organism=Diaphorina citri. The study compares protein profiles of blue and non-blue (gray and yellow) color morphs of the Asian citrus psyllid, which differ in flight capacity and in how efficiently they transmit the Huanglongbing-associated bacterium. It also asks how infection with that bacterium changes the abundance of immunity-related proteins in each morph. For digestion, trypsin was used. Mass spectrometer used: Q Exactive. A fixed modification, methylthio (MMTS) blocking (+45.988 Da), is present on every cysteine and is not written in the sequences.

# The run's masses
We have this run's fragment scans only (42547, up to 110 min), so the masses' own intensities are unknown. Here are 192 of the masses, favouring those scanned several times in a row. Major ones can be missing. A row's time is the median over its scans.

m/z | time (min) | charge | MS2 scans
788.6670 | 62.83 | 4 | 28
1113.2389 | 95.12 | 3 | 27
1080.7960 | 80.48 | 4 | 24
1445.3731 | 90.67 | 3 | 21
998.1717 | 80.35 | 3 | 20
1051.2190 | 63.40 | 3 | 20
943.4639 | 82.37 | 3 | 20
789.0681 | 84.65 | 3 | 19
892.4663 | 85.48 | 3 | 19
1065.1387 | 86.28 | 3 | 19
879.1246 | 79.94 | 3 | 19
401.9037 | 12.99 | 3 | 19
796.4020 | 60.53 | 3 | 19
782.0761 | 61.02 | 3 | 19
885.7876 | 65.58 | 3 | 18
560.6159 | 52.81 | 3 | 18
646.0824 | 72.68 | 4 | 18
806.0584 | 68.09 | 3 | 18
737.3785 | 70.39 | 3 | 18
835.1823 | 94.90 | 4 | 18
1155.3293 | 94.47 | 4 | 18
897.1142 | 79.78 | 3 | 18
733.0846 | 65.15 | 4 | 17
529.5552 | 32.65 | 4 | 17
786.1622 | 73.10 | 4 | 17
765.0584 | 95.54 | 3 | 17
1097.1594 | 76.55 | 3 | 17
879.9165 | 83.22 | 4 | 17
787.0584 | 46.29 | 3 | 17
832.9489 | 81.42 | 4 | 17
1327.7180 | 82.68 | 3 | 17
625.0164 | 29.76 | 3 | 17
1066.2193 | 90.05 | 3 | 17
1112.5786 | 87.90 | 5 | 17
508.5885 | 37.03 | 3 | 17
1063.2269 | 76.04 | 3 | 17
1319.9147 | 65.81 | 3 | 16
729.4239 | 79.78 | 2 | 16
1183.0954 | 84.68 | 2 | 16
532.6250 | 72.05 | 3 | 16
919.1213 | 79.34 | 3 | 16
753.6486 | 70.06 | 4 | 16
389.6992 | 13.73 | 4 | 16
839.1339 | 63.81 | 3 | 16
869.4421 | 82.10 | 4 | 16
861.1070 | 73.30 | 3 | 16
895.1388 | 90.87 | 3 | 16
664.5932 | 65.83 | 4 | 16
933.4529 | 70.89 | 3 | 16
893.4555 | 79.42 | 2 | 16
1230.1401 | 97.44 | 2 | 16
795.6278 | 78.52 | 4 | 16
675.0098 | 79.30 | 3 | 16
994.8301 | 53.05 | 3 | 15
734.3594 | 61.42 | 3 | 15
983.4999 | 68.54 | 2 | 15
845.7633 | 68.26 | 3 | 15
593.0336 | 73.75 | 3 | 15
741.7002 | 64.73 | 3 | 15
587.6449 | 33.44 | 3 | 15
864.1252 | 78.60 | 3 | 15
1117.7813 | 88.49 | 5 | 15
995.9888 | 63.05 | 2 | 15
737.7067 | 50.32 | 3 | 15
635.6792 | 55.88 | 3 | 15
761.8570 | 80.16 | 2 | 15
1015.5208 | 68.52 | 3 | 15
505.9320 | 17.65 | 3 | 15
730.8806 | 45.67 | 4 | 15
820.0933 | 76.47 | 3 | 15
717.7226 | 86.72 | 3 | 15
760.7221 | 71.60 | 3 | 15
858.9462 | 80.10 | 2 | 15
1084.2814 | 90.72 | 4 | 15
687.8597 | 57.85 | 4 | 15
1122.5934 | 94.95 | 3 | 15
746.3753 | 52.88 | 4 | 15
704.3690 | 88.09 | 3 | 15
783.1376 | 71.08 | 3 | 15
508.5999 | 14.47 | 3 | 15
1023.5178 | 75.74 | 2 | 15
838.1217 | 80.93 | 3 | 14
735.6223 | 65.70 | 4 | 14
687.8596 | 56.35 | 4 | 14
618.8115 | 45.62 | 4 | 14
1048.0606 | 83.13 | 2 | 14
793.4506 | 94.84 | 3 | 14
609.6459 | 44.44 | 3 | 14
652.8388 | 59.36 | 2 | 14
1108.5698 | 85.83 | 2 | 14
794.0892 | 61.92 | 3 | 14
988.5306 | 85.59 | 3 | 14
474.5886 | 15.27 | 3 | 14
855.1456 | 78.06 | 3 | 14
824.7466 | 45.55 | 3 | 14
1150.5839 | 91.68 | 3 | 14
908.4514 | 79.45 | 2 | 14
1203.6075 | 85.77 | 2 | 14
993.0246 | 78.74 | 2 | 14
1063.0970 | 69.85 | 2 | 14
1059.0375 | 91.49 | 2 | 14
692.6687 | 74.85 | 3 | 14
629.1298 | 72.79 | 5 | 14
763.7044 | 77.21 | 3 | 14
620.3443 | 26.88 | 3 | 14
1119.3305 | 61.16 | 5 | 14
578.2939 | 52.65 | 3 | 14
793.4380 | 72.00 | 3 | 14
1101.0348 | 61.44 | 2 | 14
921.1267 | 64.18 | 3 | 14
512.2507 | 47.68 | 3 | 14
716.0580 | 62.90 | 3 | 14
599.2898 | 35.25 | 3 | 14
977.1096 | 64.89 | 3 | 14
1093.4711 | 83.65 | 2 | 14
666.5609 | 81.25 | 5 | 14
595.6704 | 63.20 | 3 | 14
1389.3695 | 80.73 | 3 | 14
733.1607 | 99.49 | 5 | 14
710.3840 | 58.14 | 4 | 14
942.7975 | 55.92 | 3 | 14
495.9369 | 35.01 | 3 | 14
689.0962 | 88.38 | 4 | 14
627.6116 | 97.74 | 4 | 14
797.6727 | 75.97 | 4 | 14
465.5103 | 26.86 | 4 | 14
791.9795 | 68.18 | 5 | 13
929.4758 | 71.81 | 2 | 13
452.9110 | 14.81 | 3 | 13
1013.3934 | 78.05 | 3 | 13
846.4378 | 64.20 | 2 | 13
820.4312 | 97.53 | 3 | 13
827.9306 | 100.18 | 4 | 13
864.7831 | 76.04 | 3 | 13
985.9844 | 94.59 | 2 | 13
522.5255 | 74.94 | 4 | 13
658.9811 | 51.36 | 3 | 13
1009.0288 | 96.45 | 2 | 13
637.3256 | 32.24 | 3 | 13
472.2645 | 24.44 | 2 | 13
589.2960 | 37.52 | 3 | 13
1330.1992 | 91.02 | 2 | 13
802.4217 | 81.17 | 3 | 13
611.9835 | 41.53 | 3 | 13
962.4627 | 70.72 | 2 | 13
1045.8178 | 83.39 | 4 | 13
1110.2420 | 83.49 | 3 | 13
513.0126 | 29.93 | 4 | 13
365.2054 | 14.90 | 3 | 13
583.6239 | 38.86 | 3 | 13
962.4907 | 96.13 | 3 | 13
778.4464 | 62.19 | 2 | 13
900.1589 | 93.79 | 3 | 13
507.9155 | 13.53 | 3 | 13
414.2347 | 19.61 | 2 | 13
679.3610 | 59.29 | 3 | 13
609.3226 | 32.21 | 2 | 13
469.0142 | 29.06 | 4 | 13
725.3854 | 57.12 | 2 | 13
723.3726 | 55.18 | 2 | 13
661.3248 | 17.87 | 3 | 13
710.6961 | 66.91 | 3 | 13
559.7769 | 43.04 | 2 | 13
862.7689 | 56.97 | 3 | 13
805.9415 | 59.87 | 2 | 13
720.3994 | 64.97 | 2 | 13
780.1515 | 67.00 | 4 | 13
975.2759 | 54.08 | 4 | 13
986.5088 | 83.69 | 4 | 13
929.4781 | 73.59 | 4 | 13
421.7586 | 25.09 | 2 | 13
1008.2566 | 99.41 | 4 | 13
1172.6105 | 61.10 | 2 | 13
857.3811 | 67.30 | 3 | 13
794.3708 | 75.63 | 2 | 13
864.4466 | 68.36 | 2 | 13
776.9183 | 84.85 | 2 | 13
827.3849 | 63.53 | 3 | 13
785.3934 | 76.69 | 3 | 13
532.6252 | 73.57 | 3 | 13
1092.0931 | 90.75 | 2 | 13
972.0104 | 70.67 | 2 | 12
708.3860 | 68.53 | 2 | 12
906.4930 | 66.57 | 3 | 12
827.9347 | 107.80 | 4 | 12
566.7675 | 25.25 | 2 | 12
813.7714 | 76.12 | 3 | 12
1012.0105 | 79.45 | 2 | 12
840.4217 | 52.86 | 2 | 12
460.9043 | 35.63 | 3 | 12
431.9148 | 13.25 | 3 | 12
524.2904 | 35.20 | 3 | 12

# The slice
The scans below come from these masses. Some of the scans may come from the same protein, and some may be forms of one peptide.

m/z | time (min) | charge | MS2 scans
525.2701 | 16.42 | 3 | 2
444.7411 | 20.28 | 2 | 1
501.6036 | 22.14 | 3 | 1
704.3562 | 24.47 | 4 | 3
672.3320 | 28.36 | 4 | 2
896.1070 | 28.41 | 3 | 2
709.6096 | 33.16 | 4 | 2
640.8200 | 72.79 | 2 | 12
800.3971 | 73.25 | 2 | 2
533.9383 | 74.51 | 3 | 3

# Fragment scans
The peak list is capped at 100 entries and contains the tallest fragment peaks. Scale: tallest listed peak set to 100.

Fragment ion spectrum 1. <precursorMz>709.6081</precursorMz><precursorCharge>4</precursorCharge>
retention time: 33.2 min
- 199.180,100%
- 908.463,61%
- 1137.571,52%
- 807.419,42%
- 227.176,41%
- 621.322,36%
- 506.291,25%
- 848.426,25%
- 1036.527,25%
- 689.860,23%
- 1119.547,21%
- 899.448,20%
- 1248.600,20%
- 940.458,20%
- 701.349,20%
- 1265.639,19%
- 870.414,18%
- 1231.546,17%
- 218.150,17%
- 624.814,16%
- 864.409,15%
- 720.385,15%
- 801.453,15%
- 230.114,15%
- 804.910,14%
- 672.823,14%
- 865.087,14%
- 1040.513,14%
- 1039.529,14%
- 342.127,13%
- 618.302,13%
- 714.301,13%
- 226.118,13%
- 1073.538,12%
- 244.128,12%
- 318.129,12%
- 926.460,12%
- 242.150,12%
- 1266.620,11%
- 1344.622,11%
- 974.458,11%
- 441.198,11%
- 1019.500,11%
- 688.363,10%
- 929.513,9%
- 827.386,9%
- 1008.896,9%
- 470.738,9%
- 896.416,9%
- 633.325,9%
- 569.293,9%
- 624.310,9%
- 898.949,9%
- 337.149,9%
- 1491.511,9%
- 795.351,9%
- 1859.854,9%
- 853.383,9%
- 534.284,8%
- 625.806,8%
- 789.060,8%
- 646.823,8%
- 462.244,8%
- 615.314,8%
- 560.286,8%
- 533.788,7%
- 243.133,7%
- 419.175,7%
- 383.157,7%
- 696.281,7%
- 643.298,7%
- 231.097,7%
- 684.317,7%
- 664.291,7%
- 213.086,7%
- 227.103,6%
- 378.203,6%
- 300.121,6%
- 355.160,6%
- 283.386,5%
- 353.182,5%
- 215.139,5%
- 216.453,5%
What each peak is:
506.291 y5
621.322 y6 +D
720.385 y7 +V
807.419 y8 +S
908.463 y9 +T
1036.527 y10 +Q
1137.571 y11 +T
569.293 y11(2+)
1265.639 y12 +Q
633.325 y12(2+)
689.860 y13(2+) +I
804.910 y15(2+) +TE
848.426 y16(2+) +S
898.949 y17(2+) +T
789.060 y22(3+)
870.414 y24(3+) +ED
227.176 b2 +LL
940.458 b8
470.738 b8(2+)
1039.529 b9 +V
1019.500 y10-NH3
1119.547 y11-H2O
560.286 y11-H2O(2+)
1248.600 y12-NH3
624.310 y12-H2O(2+)
624.814 y12-NH3(2+)
199.180 a2
213.086 TE-H2O internal
215.139 LE-CO internal
227.103 PE internal
230.114 QT internal
231.097 TE internal
242.150 IQ internal
243.133 LE internal
244.128 DK internal
300.121 STE-H2O internal
318.129 STE internal
342.127 PED internal
419.175 TSTE internal
441.198 PEDV internal
Best hit: LLEDKPEDVTSTEIQTQTSVDSSGKK, probability 0.99
Protein: a variant or close relative of LOW QUALITY PROTEIN: titin-like (LOC103510529, A0A3Q0IVQ8)

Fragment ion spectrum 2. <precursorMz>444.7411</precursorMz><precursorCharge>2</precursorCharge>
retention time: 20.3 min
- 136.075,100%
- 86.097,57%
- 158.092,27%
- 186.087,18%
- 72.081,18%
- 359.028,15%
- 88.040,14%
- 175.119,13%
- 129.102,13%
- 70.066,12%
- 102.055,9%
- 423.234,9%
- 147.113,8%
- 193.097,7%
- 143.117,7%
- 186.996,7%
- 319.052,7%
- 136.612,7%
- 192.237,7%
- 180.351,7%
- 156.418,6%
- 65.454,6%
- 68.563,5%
What each peak is: none made
Best hit: no confident match

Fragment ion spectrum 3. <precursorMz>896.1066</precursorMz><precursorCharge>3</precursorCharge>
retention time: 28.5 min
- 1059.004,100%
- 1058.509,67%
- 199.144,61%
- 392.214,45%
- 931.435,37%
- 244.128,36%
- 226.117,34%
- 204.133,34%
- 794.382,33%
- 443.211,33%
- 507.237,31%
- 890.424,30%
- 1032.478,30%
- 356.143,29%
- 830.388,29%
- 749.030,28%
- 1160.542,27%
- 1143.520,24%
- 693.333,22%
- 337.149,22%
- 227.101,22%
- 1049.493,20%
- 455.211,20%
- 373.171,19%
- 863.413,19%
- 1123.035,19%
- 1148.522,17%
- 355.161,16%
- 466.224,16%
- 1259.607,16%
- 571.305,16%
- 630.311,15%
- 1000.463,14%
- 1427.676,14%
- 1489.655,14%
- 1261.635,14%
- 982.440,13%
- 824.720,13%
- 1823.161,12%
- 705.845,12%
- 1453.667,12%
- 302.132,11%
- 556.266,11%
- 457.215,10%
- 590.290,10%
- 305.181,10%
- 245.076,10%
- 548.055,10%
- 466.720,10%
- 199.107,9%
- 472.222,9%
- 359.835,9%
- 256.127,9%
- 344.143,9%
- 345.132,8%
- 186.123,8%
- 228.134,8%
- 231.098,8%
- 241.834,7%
What each peak is:
204.133 y2 +GK
305.181 y3 +T
392.214 y4 +S
507.237 y5 +D
693.333 y7 +SV
794.382 y8 +T
931.435 y9 +H
466.224 y9(2+)
1032.478 y10 +T
1160.542 y11 +Q
1259.607 y12 +V
630.311 y12(2+)
1058.509 y20(2+)
199.144 b2 +VV
443.211 b4 +ED
571.305 b5 +K
1427.676 b13
186.123 y2-H2O
457.215 y9-H2O(2+)
1143.520 y11-NH3
1049.493 y20-H2O(2+)
455.211 b8-NH3(2+)
590.290 b11-H2O(2+)
705.845 b13-NH3(2+)
890.424 p-NH3(3+)
199.107 PE-CO internal
227.101 PE internal
228.134 VQ internal
231.098 TE internal
244.128 DK internal
245.076 ED internal
302.132 ATE internal
344.143 VED internal
355.161 EDK-H2O internal
356.143 PEE internal
373.171 EDK internal
1059.004 y20(2+) iso1
Best hit: VVEDKPEEVTATEVQTHTSVDSTGK, probability 0.99
Protein: LOW QUALITY PROTEIN: titin-like (LOC103510529, A0A3Q0IVQ8)

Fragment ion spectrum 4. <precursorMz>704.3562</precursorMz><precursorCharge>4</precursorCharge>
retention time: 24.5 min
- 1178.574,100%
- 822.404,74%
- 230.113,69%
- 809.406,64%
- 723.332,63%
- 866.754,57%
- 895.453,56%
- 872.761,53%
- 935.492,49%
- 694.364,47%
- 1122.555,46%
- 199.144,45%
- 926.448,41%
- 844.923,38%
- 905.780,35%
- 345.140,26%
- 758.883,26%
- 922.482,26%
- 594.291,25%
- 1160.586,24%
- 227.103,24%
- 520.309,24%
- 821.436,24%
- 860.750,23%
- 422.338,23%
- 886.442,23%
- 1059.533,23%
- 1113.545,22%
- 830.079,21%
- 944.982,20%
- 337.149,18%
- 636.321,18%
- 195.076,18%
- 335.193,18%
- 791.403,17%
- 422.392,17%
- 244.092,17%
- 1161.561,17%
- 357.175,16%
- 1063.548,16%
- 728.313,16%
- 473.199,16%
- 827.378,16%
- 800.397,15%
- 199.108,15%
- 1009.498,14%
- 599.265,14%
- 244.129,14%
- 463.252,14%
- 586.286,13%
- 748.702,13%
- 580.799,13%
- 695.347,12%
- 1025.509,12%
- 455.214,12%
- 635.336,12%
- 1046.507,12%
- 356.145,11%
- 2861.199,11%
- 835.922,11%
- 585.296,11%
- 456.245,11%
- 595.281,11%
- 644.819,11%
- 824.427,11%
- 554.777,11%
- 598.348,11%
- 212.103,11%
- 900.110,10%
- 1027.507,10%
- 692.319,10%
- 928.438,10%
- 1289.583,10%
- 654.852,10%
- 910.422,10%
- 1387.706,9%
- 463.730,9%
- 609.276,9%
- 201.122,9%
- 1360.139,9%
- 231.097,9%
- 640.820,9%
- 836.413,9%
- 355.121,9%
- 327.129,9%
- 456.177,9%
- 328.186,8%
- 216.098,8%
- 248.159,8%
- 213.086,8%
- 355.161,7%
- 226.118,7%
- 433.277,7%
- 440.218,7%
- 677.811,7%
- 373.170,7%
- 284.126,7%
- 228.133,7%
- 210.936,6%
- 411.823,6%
Against scan 3, this peptide measures about 128.10 Da heavier. Recurring here: scan 3's b2. Moved by the same mass: that scan's y3 to 433.277 (y4 here), y4 to 520.309 (y5 here), y5 to 635.336 (y6 here), y7 to 821.436 (y8 here), y8 to 922.482 (y9 here).
What each peak is:
433.277 y4
520.309 y5 +S
635.336 y6 +D
821.436 y8 +SV
922.482 y9 +T
1059.533 y10 +H
1160.586 y11 +T
580.799 y11(2+)
644.819 y12(2+) +Q
1387.706 y13 +V
694.364 y13(2+)
758.883 y14(2+) +E
809.406 y15(2+) +T
844.923 y16(2+) +A
895.453 y17(2+) +T
944.982 y18(2+) +V
1009.498 y19(2+) +E
1122.555 y21(2+) +PE
748.702 y21(3+)
791.403 y22(3+) +K
872.761 y24(3+) +ED
905.780 y25(3+) +V
199.144 b2 +VV
328.186 b3 +E
926.448 b8
463.730 b8(2+)
1025.509 b9 +V
636.321 y12-NH3(2+)
800.397 y15-H2O(2+)
835.922 y16-H2O(2+)
836.413 y16-NH3(2+)
886.442 y17-H2O(2+)
1113.545 y21-H2O(2+)
455.214 b8-NH3(2+)
554.777 b10-H2O(2+)
640.820 b12-H2O(2+)
199.108 PE-CO internal
201.122 VT internal
212.103 QT-H2O internal
213.086 TE-H2O internal
227.103 PE internal
228.133 VQ internal
230.113 QT internal
231.097 TE internal
244.129 DK internal
355.161 EDK-H2O internal
356.145 PEE internal
357.175 EVQ internal
373.170 EDK internal
Best hit: VVEDKPEEVTATEVQTHTSVDSTGKK, probability 0.99
Protein: LOW QUALITY PROTEIN: titin-like (LOC103510529, A0A3Q0IVQ8)

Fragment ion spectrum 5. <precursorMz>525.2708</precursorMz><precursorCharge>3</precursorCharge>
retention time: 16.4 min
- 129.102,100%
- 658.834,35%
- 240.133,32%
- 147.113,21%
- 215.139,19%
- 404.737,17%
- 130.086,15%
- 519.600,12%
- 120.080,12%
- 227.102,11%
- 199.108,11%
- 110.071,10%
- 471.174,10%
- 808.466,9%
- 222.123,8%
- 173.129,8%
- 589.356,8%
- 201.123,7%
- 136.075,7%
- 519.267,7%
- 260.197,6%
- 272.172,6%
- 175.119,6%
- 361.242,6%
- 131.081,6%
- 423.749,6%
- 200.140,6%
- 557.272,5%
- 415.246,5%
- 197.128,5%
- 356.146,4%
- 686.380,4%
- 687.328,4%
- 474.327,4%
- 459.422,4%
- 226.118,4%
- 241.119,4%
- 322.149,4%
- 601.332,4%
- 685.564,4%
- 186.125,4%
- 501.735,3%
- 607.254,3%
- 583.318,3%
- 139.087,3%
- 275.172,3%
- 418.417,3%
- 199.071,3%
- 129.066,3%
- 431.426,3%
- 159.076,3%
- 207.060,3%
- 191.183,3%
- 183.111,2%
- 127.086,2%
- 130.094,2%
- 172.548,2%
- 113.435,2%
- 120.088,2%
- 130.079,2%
What each peak is:
147.113 y1 +K
260.197 y2 +L
361.242 y3 +T
474.327 y4 +I
589.356 y5 +D
423.749 y7(2+) +EK
658.834 y11(2+)
129.102 y1-H2O
130.086 y1-NH3
240.133 b2-H2O
241.119 b2-NH3
356.146 b6-NH3(2+)
519.267 p-H2O(3+)
519.600 p-NH3(3+)
471.174 PEED internal
Best hit: EKPEEDEKDITLK, probability 0.99
Protein: LOW QUALITY PROTEIN: titin-like (LOC103510529, A0A3Q0IVQ8)

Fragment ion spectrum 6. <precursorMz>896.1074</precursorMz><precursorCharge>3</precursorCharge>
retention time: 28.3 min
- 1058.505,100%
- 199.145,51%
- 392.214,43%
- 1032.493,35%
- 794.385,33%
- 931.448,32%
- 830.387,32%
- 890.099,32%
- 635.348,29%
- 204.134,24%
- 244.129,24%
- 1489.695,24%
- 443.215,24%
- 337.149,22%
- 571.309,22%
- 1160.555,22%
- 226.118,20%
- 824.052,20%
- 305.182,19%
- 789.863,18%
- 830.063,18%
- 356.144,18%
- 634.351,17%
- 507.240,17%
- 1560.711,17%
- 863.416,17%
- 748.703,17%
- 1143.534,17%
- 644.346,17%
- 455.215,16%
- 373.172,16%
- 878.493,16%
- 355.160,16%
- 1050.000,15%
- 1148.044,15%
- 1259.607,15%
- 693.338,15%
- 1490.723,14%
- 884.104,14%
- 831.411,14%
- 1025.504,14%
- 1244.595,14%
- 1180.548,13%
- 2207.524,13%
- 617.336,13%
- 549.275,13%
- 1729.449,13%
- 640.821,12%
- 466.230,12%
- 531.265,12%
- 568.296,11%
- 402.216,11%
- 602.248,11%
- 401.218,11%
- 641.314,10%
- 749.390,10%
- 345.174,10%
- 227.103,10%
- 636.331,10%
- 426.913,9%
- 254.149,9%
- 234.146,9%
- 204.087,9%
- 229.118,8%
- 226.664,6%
Same precursor as scan 3 and at about the same time. Recurring here: that scan's y7, y8, y9, y9(2+), y10, y11, y12 and y20(2+).
What each peak is:
204.134 y2 +GK
305.182 y3 +T
392.214 y4 +S
507.240 y5 +D
693.338 y7 +SV
794.385 y8 +T
931.448 y9 +H
466.230 y9(2+)
1032.493 y10 +T
1160.555 y11 +Q
1259.607 y12 +V
1489.695 y14 +TE
831.411 y16(2+) +TA
1058.505 y20(2+)
1244.595 y23(2+) +EDK
830.063 y23(3+)
199.145 b2 +VV
443.215 b4 +ED
571.309 b5 +K
1025.504 b9
1148.044 b21(2+)
1143.534 y11-NH3
1050.000 y20-NH3(2+)
455.215 b8-NH3(2+)
640.821 b12-H2O(2+)
641.314 b12-NH3(2+)
890.099 p-H2O(3+)
227.103 PE internal
229.118 VE internal
244.129 DK internal
355.160 EDK-H2O internal
356.144 PEE internal
373.172 EDK internal
Best hit: VVEDKPEEVTATEVQTHTSVDSTGK, probability 0.99
Protein: LOW QUALITY PROTEIN: titin-like (LOC103510529, A0A3Q0IVQ8)

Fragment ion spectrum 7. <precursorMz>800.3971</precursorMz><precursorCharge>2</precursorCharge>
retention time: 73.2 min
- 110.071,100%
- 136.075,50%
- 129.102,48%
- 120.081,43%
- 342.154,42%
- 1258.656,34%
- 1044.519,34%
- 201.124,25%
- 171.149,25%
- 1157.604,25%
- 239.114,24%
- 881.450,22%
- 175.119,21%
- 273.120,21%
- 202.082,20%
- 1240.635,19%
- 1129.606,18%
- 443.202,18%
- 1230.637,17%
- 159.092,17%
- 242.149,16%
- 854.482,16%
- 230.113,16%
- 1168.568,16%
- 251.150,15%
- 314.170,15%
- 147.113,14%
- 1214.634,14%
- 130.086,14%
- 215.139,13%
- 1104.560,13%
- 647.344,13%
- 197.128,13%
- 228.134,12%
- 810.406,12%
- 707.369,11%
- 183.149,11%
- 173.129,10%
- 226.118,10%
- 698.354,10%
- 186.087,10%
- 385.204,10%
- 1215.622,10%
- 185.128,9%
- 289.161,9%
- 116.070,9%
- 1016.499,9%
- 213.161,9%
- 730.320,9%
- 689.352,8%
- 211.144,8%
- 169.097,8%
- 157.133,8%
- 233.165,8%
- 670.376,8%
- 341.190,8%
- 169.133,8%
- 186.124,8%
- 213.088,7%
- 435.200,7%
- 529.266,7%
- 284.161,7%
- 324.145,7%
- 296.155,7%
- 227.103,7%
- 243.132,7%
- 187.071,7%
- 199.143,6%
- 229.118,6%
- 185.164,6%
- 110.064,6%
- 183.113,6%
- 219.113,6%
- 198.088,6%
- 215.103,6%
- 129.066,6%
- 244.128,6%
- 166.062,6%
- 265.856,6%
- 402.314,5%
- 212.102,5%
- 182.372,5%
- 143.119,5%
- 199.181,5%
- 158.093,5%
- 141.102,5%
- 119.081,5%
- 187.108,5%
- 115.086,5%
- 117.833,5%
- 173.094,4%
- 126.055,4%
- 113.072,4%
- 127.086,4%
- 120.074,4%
What each peak is:
342.154 y2 +HW
443.202 y3 +T
435.200 b3 +YRD
647.344 b5 +VL
810.406 b6 +Y
881.450 b7 +A
1044.519 b8 +Y
1157.604 b9 +I
1258.656 b10 +T
698.354 b11(2+) +H
324.145 y2-H2O
1240.635 b10-H2O
689.352 b11-H2O(2+)
1129.606 a9
110.071 immonium H
136.075 immonium Y
159.092 immonium W
Best hit: YRDVLYAYITHW, probability 0.90
Protein: Flightin-like (LOC113472242, A0A3Q0JH59)

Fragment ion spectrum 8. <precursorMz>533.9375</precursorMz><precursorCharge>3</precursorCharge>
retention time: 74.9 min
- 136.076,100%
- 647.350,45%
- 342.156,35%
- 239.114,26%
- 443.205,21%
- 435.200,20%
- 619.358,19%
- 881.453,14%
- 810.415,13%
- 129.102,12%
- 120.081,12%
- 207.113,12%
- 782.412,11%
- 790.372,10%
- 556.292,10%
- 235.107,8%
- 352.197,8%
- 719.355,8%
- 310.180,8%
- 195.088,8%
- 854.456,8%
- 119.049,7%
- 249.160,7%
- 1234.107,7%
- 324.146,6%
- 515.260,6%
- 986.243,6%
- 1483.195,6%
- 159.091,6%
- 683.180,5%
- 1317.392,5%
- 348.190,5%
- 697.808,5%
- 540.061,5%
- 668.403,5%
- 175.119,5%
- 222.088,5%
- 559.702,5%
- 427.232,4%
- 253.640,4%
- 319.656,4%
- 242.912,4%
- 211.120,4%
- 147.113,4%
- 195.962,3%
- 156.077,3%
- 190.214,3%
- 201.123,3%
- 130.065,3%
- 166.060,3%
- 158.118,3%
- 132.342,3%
The same neutral mass as scan 7, at another charge, but 2 min later. The peaks in common include scan 7's b3, b5, b6, b7, y2 and y3.
What each peak is:
342.156 y2 +HW
443.205 y3 +T
556.292 y4 +I
719.355 y5 +Y
435.200 b3 +YRD
647.350 b5 +VL
810.415 b6 +Y
881.453 b7 +A
324.146 y2-H2O
619.358 a5
207.113 YA-CO internal
211.120 TH-CO internal
235.107 YA internal
239.114 TH internal
348.190 LYA internal
352.197 ITH internal
515.260 YITH internal
136.076 immonium Y
159.091 immonium W
Best hit: YRDVLYAYITHW, probability 0.99
Protein: Flightin-like (LOC113472242, A0A3Q0JH59)

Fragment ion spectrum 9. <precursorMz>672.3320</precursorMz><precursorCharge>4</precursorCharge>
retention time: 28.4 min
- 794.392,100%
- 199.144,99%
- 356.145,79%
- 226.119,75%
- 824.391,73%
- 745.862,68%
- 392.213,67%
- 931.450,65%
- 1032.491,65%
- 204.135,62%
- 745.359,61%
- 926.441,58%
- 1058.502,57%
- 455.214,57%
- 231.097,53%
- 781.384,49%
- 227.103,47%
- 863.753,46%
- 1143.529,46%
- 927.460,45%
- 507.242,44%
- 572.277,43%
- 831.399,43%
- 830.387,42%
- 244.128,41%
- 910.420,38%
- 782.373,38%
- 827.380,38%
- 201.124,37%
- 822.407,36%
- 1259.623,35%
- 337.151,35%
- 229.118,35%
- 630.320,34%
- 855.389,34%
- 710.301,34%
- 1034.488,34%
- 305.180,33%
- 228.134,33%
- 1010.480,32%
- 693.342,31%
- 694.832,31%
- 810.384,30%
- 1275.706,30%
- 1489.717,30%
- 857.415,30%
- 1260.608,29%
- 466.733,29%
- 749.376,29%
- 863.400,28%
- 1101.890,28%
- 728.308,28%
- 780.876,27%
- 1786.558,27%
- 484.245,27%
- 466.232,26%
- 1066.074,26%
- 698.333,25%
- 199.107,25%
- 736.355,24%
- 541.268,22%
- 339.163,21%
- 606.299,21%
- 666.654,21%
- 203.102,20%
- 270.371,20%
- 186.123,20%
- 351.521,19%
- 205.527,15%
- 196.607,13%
The same neutral mass as scan 3, at another charge and at about the same time. Shared peaks include that scan's y7, y8, y9, y9(2+), y10, y12, y12(2+) and y20(2+).
What each peak is:
204.135 y2 +GK
305.180 y3 +T
392.213 y4 +S
196.607 y4(2+)
507.242 y5 +D
606.299 y6 +V
693.342 y7 +S
794.392 y8 +T
931.450 y9 +H
466.232 y9(2+)
1032.491 y10 +T
1259.623 y12 +VQ
630.320 y12(2+)
694.832 y13(2+) +E
1489.717 y14 +T
745.359 y14(2+)
780.876 y15(2+) +A
831.399 y16(2+) +T
1058.502 y20(2+)
199.144 b2 +VV
926.441 b8
186.123 y2-H2O
1143.529 y11-NH3
572.277 y11-NH3(2+)
736.355 y14-H2O(2+)
822.407 y16-H2O(2+)
455.214 b8-NH3(2+)
199.107 PE-CO internal
201.124 VT internal
203.102 TE-CO internal
227.103 PE internal
228.134 VQ internal
229.118 VE internal
231.097 TE internal
244.128 DK internal
356.145 PEE internal
466.733 y9(2+) iso1
745.862 y14(2+) iso1
781.384 y15(2+) iso1
Best hit: VVEDKPEEVTATEVQTHTSVDSTGK, probability 0.99
Protein: LOW QUALITY PROTEIN: titin-like (LOC103510529, A0A3Q0IVQ8)

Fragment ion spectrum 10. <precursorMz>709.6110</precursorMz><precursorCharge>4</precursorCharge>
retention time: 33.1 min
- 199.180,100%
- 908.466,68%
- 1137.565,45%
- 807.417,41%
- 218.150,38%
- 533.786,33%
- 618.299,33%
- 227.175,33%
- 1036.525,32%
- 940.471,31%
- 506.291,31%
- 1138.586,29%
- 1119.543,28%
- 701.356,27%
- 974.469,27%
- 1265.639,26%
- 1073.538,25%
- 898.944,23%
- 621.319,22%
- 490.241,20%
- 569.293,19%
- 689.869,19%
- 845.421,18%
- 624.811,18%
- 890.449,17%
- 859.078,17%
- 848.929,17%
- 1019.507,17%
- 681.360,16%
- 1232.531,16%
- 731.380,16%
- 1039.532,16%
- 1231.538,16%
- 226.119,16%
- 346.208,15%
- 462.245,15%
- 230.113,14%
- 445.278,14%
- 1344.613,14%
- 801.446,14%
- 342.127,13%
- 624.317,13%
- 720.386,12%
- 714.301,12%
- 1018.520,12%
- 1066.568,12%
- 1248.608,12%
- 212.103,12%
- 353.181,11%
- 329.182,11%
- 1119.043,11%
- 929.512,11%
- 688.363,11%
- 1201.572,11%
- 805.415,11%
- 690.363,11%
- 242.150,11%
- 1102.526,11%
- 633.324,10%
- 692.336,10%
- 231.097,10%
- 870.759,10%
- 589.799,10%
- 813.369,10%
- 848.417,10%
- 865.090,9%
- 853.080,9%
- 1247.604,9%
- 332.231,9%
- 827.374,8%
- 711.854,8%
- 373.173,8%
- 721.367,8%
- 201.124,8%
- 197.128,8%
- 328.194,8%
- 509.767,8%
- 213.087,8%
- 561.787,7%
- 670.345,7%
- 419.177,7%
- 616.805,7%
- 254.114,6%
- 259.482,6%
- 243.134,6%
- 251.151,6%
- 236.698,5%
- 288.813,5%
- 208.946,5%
Same precursor as scan 1 and at about the same time. Recurring here: scan 1's y10, y11, y11(2+), y12, y12(2+), y13(2+), y16(2+) and y17(2+).
What each peak is:
332.231 y3 +GKK
506.291 y5 +SS
621.319 y6 +D
720.386 y7 +V
807.417 y8 +S
908.466 y9 +T
1036.525 y10 +Q
1137.565 y11 +T
569.293 y11(2+)
1265.639 y12 +Q
633.324 y12(2+)
689.869 y13(2+) +I
848.417 y16(2+) +STE
898.944 y17(2+) +T
1119.043 y21(2+)
227.175 b2 +LL
940.471 b8
1039.532 b9 +V
890.449 y9-H2O
1018.520 y10-H2O
1019.507 y10-NH3
509.767 y10-H2O(2+)
1119.543 y11-H2O
1247.604 y12-H2O
1248.608 y12-NH3
624.317 y12-H2O(2+)
624.811 y12-NH3(2+)
681.360 y13-NH3(2+)
561.787 b10-H2O(2+)
199.180 a2
201.124 VT internal
212.103 QT-H2O internal
213.087 TE-H2O internal
230.113 QT internal
231.097 TE internal
242.150 IQ internal
243.134 LE internal
342.127 PED internal
373.173 EDK internal
419.177 TSTE internal
Best hit: LLEDKPEDVTSTEIQTQTSVDSSGKK, probability 0.99
Protein: a variant or close relative of LOW QUALITY PROTEIN: titin-like (LOC103510529, A0A3Q0IVQ8)

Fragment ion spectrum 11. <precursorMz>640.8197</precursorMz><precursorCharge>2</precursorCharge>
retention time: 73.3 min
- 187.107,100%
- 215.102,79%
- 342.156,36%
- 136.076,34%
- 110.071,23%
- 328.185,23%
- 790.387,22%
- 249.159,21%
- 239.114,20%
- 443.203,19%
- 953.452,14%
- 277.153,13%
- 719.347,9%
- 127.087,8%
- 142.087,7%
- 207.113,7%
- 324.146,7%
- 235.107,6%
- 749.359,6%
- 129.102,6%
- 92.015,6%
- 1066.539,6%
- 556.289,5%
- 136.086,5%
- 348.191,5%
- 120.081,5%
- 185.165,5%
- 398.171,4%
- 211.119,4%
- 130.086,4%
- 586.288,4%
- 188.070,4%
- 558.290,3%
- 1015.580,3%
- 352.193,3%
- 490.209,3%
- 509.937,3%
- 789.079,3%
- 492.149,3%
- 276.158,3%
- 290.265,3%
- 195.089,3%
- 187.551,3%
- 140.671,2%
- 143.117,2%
Relative to scan 7, the neutral mass is about 319.15 Da lighter. Shared peaks include scan 7's y2 and y3. Shifted by that mass: that scan's b5 to 328.185 (b3 here).
What each peak is:
342.156 y2 +HW
443.203 y3 +T
556.289 y4 +I
719.347 y5 +Y
790.387 y6 +A
953.452 y7 +Y
1066.539 y8 +L
215.102 b2 +DV
328.185 b3 +L
324.146 y2-H2O
187.107 a2
207.113 YA-CO internal
211.119 TH-CO internal
235.107 YA internal
239.114 TH internal
249.159 LY-CO internal
277.153 LY internal
348.191 LYA internal
398.171 YAY internal
110.071 immonium H
136.076 immonium Y
Best hit: DVLYAYITHW, probability 0.99
Protein: Flightin-like (LOC113472242, A0A3Q0JH59)

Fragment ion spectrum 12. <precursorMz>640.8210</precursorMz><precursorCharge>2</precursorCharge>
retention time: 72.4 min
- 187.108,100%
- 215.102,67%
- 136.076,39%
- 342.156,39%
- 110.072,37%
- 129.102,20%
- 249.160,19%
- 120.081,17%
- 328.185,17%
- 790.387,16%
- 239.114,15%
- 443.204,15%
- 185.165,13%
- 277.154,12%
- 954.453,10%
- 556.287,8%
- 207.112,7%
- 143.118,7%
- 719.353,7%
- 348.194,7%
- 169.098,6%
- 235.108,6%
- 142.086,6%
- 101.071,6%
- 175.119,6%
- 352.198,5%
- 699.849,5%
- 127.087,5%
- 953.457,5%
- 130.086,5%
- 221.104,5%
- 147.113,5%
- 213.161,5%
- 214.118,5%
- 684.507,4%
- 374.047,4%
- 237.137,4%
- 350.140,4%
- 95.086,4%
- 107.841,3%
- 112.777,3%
The same precursor as scan 11. The peaks in common include that scan's b2, b3, y2, y3, y4, y5, y6 and y7.
What each peak is:
342.156 y2 +HW
443.204 y3 +T
556.287 y4 +I
719.353 y5 +Y
790.387 y6 +A
953.457 y7 +Y
215.102 b2 +DV
328.185 b3 +L
187.108 a2
185.165 VL-CO internal
207.112 YA-CO internal
213.161 VL internal
221.104 TH-H2O internal
235.108 YA internal
239.114 TH internal
249.160 LY-CO internal
277.154 LY internal
348.194 LYA internal
352.198 ITH internal
110.072 immonium H
136.076 immonium Y
Best hit: DVLYAYITHW, probability 0.99
Protein: Flightin-like (LOC113472242, A0A3Q0JH59)

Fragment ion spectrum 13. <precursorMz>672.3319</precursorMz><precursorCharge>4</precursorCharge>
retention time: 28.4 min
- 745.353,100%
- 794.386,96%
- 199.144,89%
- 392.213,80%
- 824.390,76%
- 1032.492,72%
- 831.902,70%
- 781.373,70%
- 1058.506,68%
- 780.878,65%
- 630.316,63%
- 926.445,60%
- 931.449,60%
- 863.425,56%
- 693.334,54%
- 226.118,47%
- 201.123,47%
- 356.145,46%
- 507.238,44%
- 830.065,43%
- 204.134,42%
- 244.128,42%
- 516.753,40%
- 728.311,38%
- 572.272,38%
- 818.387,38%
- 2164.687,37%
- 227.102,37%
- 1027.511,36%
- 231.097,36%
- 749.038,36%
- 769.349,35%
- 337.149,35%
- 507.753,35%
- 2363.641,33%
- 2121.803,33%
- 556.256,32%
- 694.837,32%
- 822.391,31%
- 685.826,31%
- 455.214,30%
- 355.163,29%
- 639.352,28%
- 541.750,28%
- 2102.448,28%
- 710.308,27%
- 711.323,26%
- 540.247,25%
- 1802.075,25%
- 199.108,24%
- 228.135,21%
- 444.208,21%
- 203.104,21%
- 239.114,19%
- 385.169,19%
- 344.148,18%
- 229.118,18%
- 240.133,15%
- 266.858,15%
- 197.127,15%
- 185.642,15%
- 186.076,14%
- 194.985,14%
Same precursor as scan 9 and at about the same time. Shared peaks include that scan's y8, y9, y10, y12(2+), y13(2+), y14(2+), y15(2+) and y20(2+).
What each peak is:
204.134 y2 +GK
392.213 y4 +ST
507.238 y5 +D
693.334 y7 +SV
794.386 y8 +T
931.449 y9 +H
1032.492 y10 +T
516.753 y10(2+)
630.316 y12(2+) +VQ
694.837 y13(2+) +E
745.353 y14(2+) +T
780.878 y15(2+) +A
1058.506 y20(2+)
830.065 y23(3+) +EDK
199.144 b2 +VV
926.445 b8
507.753 y10-H2O(2+)
572.272 y11-NH3(2+)
685.826 y13-H2O(2+)
822.391 y16-H2O(2+)
455.214 b8-NH3(2+)
199.108 PE-CO internal
201.123 VT internal
203.104 TE-CO internal
227.102 PE internal
228.135 VQ internal
229.118 VE internal
231.097 TE internal
239.114 TH internal
244.128 DK internal
356.145 PEE internal
781.373 y15(2+) iso1
Best hit: VVEDKPEEVTATEVQTHTSVDSTGK, probability 0.99
Protein: LOW QUALITY PROTEIN: titin-like (LOC103510529, A0A3Q0IVQ8)

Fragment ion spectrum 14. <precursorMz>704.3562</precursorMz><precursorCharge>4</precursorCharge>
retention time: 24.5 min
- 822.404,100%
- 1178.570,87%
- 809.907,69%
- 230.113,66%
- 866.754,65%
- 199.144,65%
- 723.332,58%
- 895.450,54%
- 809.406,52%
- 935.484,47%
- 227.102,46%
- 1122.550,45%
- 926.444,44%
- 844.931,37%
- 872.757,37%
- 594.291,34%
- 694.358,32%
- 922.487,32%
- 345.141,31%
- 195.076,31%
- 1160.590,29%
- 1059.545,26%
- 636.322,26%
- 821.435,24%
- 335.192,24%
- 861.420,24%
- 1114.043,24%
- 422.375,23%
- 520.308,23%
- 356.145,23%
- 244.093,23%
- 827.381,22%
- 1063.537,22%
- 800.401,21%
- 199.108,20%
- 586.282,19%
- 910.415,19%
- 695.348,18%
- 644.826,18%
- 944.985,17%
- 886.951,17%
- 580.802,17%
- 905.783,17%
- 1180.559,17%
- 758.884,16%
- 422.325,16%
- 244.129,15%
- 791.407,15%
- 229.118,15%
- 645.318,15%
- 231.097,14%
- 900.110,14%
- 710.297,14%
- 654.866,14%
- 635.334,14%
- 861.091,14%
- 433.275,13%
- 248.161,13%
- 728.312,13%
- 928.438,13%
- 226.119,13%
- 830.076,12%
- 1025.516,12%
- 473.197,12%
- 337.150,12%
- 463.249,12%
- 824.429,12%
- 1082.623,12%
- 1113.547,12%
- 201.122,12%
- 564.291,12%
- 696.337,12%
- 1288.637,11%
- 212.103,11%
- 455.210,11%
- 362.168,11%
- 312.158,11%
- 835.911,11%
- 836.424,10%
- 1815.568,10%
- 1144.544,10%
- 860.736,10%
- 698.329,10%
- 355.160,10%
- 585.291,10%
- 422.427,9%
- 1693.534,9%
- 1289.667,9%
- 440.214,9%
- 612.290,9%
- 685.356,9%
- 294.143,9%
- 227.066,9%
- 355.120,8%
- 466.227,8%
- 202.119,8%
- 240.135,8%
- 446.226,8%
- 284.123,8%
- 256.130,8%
Same precursor as scan 4 and at about the same time. Recurring here: scan 4's y15(2+), y16(2+), y17(2+), y18(2+), y21(2+), y22(3+), y24(3+) and y25(3+).
What each peak is:
433.275 y4
520.308 y5 +S
635.334 y6 +D
821.435 y8 +SV
922.487 y9 +T
1059.545 y10 +H
1160.590 y11 +T
580.802 y11(2+)
1288.637 y12 +Q
644.826 y12(2+)
694.358 y13(2+) +V
463.249 y13(3+)
758.884 y14(2+) +E
809.406 y15(2+) +T
844.931 y16(2+) +A
895.450 y17(2+) +T
944.985 y18(2+) +V
1122.550 y21(2+) +PEE
791.407 y22(3+) +K
872.757 y24(3+) +ED
905.783 y25(3+) +V
199.144 b2 +VV
926.444 b8
1025.516 b9 +V
636.322 y12-NH3(2+)
685.356 y13-H2O(2+)
800.401 y15-H2O(2+)
835.911 y16-H2O(2+)
1113.547 y21-H2O(2+)
1114.043 y21-NH3(2+)
455.210 b8-NH3(2+)
1180.559 b11-NH3
356.145 PEE internal
809.907 y15(2+) iso1
Best hit: VVEDKPEEVTATEVQTHTSVDSTGKK, probability 0.99
Protein: LOW QUALITY PROTEIN: titin-like (LOC103510529, A0A3Q0IVQ8)

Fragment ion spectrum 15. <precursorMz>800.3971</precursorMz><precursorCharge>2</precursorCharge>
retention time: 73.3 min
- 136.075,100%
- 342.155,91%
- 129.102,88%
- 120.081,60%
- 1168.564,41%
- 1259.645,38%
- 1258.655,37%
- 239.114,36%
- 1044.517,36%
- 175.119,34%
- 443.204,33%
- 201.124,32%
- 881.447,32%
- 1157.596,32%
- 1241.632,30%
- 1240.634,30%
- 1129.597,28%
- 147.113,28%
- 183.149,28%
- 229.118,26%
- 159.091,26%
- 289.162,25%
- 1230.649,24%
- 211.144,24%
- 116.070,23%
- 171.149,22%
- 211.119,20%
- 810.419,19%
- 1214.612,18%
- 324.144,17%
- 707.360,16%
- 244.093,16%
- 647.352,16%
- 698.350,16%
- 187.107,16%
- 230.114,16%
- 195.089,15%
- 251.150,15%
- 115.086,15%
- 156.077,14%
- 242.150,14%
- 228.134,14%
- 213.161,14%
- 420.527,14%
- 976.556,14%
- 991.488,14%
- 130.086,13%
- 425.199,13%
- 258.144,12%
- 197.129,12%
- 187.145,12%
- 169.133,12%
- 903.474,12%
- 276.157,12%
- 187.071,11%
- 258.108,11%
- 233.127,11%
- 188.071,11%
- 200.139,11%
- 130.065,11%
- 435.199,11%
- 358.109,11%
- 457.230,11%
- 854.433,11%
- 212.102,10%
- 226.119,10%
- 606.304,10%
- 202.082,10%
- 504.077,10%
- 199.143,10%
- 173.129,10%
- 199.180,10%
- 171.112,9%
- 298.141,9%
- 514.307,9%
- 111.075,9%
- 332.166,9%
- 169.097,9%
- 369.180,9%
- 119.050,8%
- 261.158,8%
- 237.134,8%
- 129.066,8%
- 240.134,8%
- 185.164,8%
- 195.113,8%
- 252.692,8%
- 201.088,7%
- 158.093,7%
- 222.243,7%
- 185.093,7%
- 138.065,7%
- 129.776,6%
Same precursor as scan 7 and at about the same time. Shared peaks include scan 7's b6, b7, b8, b9, b10, b11(2+), y2 and y3.
What each peak is:
342.155 y2 +HW
443.204 y3 +T
435.199 b3 +YRD
647.352 b5 +VL
810.419 b6 +Y
881.447 b7 +A
1044.517 b8 +Y
1157.596 b9 +I
1258.655 b10 +T
698.350 b11(2+) +H
324.144 y2-H2O
425.199 y3-H2O
1240.634 b10-H2O
1241.632 b10-NH3
1230.649 a10
136.075 immonium Y
159.091 immonium W
Best hit: YRDVLYAYITHW, probability 0.90
Protein: Flightin-like (LOC113472242, A0A3Q0JH59)

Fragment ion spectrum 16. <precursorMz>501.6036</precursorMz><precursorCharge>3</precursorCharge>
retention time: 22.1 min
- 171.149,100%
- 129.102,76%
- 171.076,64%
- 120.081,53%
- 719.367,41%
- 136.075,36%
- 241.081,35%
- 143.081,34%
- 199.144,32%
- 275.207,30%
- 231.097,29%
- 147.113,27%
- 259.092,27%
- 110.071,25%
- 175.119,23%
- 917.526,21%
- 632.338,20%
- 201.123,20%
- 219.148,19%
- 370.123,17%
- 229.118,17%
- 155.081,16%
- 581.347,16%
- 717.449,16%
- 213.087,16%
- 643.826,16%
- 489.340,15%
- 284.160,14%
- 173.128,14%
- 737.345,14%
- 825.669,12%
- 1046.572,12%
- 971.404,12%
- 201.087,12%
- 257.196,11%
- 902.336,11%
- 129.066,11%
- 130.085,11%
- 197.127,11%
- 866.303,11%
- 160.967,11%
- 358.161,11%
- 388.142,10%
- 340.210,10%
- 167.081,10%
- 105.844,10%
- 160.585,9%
What each peak is:
147.113 y1 +K
275.207 y2 +K
489.340 y4 +TI
717.449 y6 +EV
917.526 y8 +AE
1046.572 y9 +E
199.144 b2 +VV
129.102 y1-H2O
130.085 y1-NH3
257.196 y2-H2O
643.826 y11-H2O(2+)
171.149 a2
358.161 VEE internal
Best hit: VVEEEAEEVTIKK, probability 0.99
Protein: LOW QUALITY PROTEIN: titin-like (LOC103510529, A0A3Q0IVQ8)

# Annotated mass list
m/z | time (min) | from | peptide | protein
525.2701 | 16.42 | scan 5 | EKPEEDEKDITLK | LOW QUALITY PROTEIN: titin-like (A0A3Q0IVQ8)
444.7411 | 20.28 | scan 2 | unlabelled | -
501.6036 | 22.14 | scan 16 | VVEEEAEEVTIKK | LOW QUALITY PROTEIN: titin-like (A0A3Q0IVQ8)
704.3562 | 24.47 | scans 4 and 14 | VVEDKPEEVTATEVQTHTSVDSTGKK | LOW QUALITY PROTEIN: titin-like (A0A3Q0IVQ8)
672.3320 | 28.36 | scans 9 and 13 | VVEDKPEEVTATEVQTHTSVDSTGK | LOW QUALITY PROTEIN: titin-like (A0A3Q0IVQ8)
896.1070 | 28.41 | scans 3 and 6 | VVEDKPEEVTATEVQTHTSVDSTGK | LOW QUALITY PROTEIN: titin-like (A0A3Q0IVQ8)
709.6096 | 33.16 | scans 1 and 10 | LLEDKPEDVTSTEIQTQTSVDSSGKK | a variant or close relative of LOW QUALITY PROTEIN: titin-like (A0A3Q0IVQ8)
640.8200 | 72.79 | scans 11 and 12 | DVLYAYITHW | Flightin-like (A0A3Q0JH59)
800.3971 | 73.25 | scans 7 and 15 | YRDVLYAYITHW | Flightin-like (A0A3Q0JH59)
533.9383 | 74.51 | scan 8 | YRDVLYAYITHW | Flightin-like (A0A3Q0JH59)

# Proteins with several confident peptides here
- Scans 1, 3, 4, 5, 6, 9, 10, 13, 14 and 16: 5 peptides of LOW QUALITY PROTEIN: titin-like (LOC103510529, A0A3Q0IVQ8) or of its close relatives.
- Scans 7, 8, 11, 12 and 15: 2 peptides of Flightin-like (LOC113472242, A0A3Q0JH59). These scans cover residues 122-133 of its 133 residues.